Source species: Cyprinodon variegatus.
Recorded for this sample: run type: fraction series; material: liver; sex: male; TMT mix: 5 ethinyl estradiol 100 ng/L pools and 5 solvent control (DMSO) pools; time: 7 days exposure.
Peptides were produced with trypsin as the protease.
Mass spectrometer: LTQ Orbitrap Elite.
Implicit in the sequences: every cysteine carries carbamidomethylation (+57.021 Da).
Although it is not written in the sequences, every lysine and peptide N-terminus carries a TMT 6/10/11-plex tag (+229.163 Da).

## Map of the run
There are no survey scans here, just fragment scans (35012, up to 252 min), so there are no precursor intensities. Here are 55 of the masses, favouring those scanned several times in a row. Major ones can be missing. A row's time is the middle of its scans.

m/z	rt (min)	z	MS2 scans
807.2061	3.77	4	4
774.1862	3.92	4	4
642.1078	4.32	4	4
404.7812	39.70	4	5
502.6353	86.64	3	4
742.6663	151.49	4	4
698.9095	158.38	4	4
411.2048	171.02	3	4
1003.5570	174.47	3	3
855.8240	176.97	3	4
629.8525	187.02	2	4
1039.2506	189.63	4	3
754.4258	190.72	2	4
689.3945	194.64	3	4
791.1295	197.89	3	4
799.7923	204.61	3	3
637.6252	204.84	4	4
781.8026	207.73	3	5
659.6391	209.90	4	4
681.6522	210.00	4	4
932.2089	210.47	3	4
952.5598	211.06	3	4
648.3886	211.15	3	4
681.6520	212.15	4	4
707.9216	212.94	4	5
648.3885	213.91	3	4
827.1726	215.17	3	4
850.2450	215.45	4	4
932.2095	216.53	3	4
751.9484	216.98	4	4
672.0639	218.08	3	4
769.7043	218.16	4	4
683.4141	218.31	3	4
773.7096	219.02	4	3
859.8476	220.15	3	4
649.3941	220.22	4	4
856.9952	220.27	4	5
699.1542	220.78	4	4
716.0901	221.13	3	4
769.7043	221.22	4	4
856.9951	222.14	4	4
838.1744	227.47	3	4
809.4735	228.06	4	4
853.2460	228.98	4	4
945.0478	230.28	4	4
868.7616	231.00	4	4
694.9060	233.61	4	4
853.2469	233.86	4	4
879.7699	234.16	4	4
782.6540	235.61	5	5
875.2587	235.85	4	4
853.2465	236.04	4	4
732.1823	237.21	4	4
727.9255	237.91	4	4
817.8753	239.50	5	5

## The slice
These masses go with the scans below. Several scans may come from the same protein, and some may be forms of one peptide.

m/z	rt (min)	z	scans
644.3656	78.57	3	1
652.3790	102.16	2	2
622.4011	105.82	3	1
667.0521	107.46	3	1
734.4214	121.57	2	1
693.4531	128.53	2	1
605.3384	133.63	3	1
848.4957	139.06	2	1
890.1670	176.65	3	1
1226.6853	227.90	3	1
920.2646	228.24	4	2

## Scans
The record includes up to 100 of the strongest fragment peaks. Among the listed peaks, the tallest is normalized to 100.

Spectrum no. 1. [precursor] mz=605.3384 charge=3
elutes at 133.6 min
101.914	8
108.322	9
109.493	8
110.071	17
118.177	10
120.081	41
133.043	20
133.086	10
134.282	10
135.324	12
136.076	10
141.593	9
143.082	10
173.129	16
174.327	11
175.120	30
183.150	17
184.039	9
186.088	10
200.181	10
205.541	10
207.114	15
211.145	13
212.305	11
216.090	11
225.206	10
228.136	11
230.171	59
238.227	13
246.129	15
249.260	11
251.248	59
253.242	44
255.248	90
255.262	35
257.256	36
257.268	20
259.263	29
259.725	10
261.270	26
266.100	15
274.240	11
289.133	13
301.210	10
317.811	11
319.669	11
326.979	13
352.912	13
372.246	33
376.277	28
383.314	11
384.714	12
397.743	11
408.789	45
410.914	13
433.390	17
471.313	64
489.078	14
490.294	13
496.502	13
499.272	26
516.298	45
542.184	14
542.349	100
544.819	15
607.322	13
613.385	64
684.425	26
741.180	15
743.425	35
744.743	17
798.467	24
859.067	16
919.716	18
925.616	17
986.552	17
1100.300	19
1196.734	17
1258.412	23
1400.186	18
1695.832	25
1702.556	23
Peak labels:
- 175.120: y1 +R
- 516.298: y4 +PLM
- 743.425: y6 +NI
- 301.210: b1 +A
- 372.246: b2 +A
- 471.313: b3 +V
- 542.349: b4 +A
- 613.385: b5 +A
- 684.425: b6 +A
- 798.467: b7 +N
- 289.133: y2-NH3
- 499.272: y4-NH3
- 133.043: imm. C(cam)
- 230.171: intact tag
Interpretation: AAVAAANCINIPLMR (confidence 99%)

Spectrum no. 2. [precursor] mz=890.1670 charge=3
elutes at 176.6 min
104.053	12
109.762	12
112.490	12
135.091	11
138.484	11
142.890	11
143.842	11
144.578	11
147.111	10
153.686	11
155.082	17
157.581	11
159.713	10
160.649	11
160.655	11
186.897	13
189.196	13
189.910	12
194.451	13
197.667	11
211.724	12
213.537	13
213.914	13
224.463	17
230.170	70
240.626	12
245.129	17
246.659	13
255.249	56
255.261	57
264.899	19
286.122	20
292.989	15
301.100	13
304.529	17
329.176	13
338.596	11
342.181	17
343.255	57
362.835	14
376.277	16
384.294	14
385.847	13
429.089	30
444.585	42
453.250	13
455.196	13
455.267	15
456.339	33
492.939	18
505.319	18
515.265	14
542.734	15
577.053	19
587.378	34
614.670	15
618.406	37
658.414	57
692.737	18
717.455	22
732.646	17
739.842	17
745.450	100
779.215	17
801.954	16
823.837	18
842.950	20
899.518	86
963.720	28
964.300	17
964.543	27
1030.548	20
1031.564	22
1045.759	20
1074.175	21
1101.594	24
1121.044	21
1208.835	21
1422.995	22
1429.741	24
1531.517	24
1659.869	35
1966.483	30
Peak labels:
- 376.277: y1 +K
- 505.319: y2 +E
- 618.406: y3 +L
- 343.255: b1 +I
- 456.339: b2 +L
- 587.378: b3 +M
- 658.414: b4 +A
- 745.450: b5 +S
- 899.518: b7 +PG
- 1030.548: b8 +M
- 1101.594: b9 +A
- 717.455: a5
- 286.122: int(PGM)
- 342.181: int(PPF)
- 455.267: int(IPPF)
- 104.053: imm. M
- 230.170: intact tag
Interpretation: ILMASPGMAIPPFLMNHLEK (confidence 99%)

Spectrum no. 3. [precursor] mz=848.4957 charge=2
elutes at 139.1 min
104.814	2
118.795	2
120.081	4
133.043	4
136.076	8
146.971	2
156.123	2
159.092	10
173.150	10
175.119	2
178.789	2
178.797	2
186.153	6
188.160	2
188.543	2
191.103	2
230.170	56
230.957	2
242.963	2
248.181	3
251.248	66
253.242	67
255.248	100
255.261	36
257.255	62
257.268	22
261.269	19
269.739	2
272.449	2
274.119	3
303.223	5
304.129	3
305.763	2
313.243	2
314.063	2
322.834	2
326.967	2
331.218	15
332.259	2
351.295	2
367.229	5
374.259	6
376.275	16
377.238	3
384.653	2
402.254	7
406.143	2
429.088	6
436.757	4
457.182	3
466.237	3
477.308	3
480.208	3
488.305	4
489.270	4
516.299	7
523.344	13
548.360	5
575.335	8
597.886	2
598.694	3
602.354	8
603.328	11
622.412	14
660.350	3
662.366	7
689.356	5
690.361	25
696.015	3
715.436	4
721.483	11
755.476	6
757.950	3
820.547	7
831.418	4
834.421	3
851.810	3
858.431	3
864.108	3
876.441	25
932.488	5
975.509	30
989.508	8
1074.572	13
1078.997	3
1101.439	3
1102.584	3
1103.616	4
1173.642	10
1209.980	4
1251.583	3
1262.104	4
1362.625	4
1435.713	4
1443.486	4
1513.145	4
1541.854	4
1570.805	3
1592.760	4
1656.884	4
Peak labels:
- 376.275: y1 +K
- 523.344: y2 +F
- 622.412: y3 +V
- 721.483: y4 +V
- 820.547: y5 +V
- 331.218: b1 +T
- 402.254: b2 +A
- 516.299: b3 +N
- 603.328: b4 +S
- 690.361: b5 +S
- 876.441: b6 +W
- 975.509: b7 +V
- 1074.572: b8 +V
- 1173.642: b9 +V
- 858.431: b6-H2O
- 303.223: a1
- 374.259: a2
- 488.305: a3
- 575.335: a4
- 662.366: a5
- 120.081: imm. F
- 159.092: imm. W
- 230.170: intact tag
Interpretation: TANSSWVVVFK (confidence 99%)

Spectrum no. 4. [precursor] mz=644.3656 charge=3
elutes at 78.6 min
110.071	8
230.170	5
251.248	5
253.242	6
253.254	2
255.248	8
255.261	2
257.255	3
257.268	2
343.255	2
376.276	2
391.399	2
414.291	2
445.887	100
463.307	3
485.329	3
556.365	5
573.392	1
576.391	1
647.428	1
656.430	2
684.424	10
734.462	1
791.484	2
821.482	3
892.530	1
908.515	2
Peak labels:
- 376.276: y1 +K
- 463.307: y2 +S
- 576.391: y3 +I
- 647.428: y4 +A
- 734.462: y5 +S
- 791.484: y6 +G
- 892.530: y7 +T
- 343.255: b1 +I
- 414.291: b2 +A
- 485.329: b3 +A
- 556.365: b4 +A
- 684.424: b5 +Q
- 821.482: b6 +H
- 908.515: b7 +S
- 656.430: a5
- 110.071: imm. H
- 230.170: intact tag
Interpretation: IAAAQHSMTGSAISK (confidence 99%)

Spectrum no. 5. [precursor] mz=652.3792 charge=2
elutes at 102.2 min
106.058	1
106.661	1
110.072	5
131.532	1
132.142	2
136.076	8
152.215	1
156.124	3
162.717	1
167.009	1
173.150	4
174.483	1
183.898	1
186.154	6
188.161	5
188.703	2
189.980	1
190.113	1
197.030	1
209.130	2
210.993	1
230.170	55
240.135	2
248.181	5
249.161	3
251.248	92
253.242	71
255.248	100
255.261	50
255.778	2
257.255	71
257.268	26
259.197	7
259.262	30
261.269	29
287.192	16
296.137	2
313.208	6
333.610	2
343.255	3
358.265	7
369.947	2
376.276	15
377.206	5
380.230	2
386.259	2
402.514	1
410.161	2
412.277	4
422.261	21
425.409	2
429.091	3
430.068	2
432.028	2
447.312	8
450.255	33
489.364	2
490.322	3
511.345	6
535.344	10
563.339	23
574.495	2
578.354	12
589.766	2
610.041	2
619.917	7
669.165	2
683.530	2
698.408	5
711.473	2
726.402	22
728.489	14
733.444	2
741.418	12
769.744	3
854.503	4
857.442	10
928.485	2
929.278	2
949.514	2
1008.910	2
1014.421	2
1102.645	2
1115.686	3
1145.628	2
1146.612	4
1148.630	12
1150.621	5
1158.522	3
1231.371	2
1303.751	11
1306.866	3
Peak labels:
- 376.276: y1 +K
- 447.312: y2 +A
- 578.354: y3 +M
- 741.418: y4 +Y
- 854.503: y5 +I
- 287.192: b1 +G
- 450.255: b2 +Y
- 563.339: b3 +I
- 726.402: b4 +Y
- 857.442: b5 +M
- 928.485: b6 +A
- 358.265: y1-H2O
- 259.197: a1
- 422.261: a2
- 535.344: a3
- 698.408: a4
- 1303.751: p
- 136.076: imm. Y
- 230.170: intact tag
Interpretation: GYIYMAK (confidence 99%)

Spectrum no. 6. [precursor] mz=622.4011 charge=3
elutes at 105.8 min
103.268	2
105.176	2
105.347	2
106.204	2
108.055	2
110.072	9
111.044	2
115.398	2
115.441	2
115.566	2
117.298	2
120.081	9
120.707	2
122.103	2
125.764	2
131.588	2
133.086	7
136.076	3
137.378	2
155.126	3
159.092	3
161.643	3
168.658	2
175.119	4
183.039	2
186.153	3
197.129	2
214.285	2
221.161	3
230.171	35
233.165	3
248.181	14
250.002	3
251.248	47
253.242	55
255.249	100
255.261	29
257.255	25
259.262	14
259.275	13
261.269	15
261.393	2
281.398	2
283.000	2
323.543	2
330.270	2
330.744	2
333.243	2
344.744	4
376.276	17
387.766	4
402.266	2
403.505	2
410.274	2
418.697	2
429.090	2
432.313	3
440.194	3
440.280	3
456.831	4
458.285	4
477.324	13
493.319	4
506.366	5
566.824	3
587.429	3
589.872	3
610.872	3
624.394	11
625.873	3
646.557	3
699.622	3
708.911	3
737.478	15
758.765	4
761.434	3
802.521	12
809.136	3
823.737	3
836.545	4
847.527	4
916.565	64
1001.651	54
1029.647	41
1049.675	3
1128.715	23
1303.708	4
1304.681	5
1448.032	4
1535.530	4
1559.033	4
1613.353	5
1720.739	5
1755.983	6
Peak labels:
- 376.276: y1 +K
- 477.324: y2 +T
- 624.394: y3 +F
- 737.478: y4 +L
- 836.545: y5 +V
- 587.429: b1 +K
- 344.744: b2²⁺ +T
- 802.521: b3 +N
- 916.565: b4 +N
- 1029.647: b5 +L
- 1128.715: b6 +V
- 1001.651: a5
- 120.081: imm. F
- 230.171: intact tag
Interpretation: KTNNLVLFTK (confidence 99%)

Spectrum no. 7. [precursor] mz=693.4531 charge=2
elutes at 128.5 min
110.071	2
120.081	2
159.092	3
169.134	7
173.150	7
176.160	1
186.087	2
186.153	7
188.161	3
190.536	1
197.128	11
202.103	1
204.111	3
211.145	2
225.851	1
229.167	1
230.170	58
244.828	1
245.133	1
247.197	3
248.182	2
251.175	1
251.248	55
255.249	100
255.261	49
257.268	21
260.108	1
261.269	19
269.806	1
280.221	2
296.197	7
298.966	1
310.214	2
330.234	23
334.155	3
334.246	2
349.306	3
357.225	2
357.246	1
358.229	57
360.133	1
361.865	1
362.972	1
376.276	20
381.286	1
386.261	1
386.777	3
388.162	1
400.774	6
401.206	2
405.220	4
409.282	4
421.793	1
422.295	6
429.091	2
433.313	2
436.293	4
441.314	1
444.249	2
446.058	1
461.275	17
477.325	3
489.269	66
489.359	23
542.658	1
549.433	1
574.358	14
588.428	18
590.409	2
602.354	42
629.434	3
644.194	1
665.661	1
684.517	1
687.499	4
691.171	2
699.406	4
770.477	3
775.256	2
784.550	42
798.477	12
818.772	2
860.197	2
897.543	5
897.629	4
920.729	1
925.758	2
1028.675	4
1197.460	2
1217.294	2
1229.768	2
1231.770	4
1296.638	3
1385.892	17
Peak labels:
- 376.276: y1 +K
- 489.359: y2 +L
- 588.428: y3 +V
- 687.499: y4 +V
- 784.550: y5 +P
- 897.629: y6 +L
- 1028.675: y7 +M
- 358.229: b1 +Q
- 489.269: b2 +M
- 602.354: b3 +L
- 699.406: b4 +P
- 798.477: b5 +V
- 897.543: b6 +V
- 330.234: a1
- 461.275: a2
- 574.358: a3
- 770.477: a5
- 1385.892: p
- 169.134: int(PV-CO)
- 197.128: int(PV)
- 211.145: int(LP)
- 245.133: int(ML)
- 296.197: int(PVV)
- 310.214: int(LPV)
- 409.282: int(LPVV)
- 230.170: intact tag
Interpretation: QMLPVVLK (confidence 99%)

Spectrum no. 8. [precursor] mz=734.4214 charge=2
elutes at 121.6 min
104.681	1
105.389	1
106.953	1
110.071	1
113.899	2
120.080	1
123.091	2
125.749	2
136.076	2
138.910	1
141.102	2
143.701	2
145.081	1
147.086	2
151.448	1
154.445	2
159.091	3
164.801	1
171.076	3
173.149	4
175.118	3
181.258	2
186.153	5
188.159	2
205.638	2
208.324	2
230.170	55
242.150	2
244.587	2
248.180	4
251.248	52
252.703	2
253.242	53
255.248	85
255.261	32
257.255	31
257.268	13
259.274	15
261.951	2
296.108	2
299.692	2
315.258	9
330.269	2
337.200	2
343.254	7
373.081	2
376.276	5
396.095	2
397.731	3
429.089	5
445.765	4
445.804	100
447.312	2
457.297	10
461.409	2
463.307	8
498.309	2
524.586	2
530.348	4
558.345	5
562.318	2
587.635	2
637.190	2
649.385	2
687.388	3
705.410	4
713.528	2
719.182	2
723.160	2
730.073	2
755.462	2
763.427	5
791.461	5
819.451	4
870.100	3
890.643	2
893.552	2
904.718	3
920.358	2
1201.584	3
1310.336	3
Peak labels:
- 376.276: y1 +K
- 463.307: y2 +S
- 649.385: y3 +W
- 763.427: y4 +N
- 343.254: b1 +I
- 457.297: b2 +N
- 558.345: b3 +T
- 705.410: b4 +F
- 819.451: b5 +N
- 315.258: a1
- 530.348: a3
- 791.461: a5
- 120.080: imm. F
- 159.091: imm. W
- 230.170: intact tag
Interpretation: INTFNWSK (confidence 90%)

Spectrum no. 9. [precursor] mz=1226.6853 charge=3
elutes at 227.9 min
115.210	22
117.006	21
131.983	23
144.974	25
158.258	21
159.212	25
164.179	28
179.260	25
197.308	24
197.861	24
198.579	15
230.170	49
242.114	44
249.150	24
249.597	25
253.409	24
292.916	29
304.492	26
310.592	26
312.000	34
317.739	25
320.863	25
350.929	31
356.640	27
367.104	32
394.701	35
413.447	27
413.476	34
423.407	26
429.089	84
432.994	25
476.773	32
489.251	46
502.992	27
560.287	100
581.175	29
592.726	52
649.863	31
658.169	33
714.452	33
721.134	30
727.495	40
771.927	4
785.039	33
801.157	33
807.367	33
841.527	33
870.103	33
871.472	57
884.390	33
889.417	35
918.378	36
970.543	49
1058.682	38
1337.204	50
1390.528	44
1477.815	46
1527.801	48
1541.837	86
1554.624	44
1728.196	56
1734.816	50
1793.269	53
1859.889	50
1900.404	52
Peak labels:
- 1058.682: y8
- 489.251: b3 +SGD
- 560.287: b4 +A
- 871.472: b7 +PIT
- 970.543: b8 +V
- 230.170: intact tag
Interpretation: SGDAPITVSQLGTAYVSATTGAVATALGLNALTK (confidence 60%)

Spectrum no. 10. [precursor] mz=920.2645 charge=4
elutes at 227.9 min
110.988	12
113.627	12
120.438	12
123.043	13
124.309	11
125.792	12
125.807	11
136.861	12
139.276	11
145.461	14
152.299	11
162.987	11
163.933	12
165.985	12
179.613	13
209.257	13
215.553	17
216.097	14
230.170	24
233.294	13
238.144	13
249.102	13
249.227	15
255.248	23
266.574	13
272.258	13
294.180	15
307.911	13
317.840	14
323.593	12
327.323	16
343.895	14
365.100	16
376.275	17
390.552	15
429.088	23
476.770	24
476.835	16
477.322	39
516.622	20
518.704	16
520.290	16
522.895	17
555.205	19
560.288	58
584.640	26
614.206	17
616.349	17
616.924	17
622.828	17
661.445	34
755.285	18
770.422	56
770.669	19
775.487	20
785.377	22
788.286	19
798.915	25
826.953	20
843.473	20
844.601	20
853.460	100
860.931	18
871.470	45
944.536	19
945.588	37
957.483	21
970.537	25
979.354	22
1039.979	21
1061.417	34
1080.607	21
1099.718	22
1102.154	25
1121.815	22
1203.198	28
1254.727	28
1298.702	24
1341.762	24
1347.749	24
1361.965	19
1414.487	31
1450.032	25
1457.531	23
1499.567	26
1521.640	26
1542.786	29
Peak labels:
- 376.275: y1 +K
- 477.322: y2 +T
- 661.445: y4 +AL
- 775.487: y5 +N
- 945.588: y7 +GL
- 826.953: y32⁴⁺
- 560.288: b4
- 770.422: b6 +PI
- 871.470: b7 +T
- 970.537: b8 +V
- 1298.702: b11 +SQL
- 853.460: b7-H2O
- 843.473: a7
- 230.170: intact tag
Interpretation: SGDAPITVSQLGTAYVSATTGAVATALGLNALTK (confidence 90%)

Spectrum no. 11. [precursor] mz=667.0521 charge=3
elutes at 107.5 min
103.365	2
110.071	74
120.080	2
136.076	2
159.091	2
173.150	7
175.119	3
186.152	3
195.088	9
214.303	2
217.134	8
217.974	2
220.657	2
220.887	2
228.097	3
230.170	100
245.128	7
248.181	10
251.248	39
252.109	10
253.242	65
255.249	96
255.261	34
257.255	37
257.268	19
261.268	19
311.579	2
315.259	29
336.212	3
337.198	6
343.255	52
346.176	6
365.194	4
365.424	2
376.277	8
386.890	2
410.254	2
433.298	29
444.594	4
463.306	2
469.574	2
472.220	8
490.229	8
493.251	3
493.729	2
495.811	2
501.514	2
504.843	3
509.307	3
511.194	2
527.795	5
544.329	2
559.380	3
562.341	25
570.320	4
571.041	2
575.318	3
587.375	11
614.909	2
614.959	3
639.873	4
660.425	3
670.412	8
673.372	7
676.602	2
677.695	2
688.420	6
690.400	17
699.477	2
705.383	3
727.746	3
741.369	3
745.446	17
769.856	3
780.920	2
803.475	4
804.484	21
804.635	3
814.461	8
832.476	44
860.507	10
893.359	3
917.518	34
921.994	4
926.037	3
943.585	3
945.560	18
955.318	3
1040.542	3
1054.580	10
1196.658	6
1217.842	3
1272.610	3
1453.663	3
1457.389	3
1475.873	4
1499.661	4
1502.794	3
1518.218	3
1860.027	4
Peak labels:
- 376.277: y1 +K
- 433.298: y2 +G
- 562.341: y3 +E
- 690.400: y4 +Q
- 803.475: y5 +L
- 860.507: y6 +G
- 917.518: y7 +G
- 1054.580: y8 +H
- 527.795: y8²⁺
- 343.255: b1 +I
- 587.375: b3 +PF
- 688.420: b4 +T
- 745.446: b5 +G
- 832.476: b6 +S
- 945.560: b7 +I
- 570.320: b9²⁺ +HG
- 1196.658: b10 +G
- 544.329: y3-H2O
- 673.372: y4-NH3
- 670.412: b4-H2O
- 814.461: b6-H2O
- 315.259: a1
- 559.380: a3
- 660.425: a4
- 804.484: a6
- 252.109: int(HGG)
- 346.176: int(PFT)
- 365.194: int(IHGG)
- 490.229: int(PFTGS)
- 110.071: imm. H
- 120.080: imm. F
- 230.170: intact tag
Interpretation: IPFTGSIHGGLQEGK (confidence 99%)

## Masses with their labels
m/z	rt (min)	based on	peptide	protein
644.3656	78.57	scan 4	IAAAQHSMTGSAISK	ENTH domain-containing protein (A0A3Q2D4V4)
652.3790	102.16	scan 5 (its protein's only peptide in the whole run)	GYIYMAK	Zgc:174153 (A0A3Q2E593) (rests on one peptide)
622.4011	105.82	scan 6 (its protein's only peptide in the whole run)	KTNNLVLFTK	Apolipoprotein M (A0A3Q2EHY2) (rests on one peptide)
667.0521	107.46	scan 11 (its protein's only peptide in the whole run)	IPFTGSIHGGLQEGK	Galectin (A0A3Q2E3L2) (rests on one peptide)
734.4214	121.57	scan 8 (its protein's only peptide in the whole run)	INTFNWSK	FERM, ARHGEF and pleckstrin domain-containing protein 2 (A0A3Q2EBR0) (rests on one peptide)
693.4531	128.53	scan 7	QMLPVVLK	Protein phosphatase 2, regulatory subunit A, beta a (A0A3Q2EBT7)
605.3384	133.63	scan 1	AAVAAANCINIPLMR	Sidoreflexin (A0A3Q2D955)
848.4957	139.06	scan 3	TANSSWVVVFK	ENTH domain-containing protein (A0A3Q2D4V4)
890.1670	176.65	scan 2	ILMASPGMAIPPFLMNHLEK	Sidoreflexin (A0A3Q2D955)
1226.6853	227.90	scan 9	SGDAPITVSQLGTAYVSATTGAVATALGLNALTK (uncertain)	Sidoreflexin (A0A3Q2D955), if the peptide is right
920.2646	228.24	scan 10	SGDAPITVSQLGTAYVSATTGAVATALGLNALTK	Sidoreflexin (A0A3Q2D955)

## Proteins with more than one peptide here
- Scans 1, 2 and 10: 3 peptides of Sidoreflexin (A0A3Q2D955). These scans cover residues 137-170, 183-197 and 234-253 of its 322 residues. Scan 9 may belong here too.
- Scans 3 and 4: 2 peptides of ENTH domain-containing protein (A0A3Q2D4V4). These scans cover residues 10-24 and 67-77 of its 129 residues.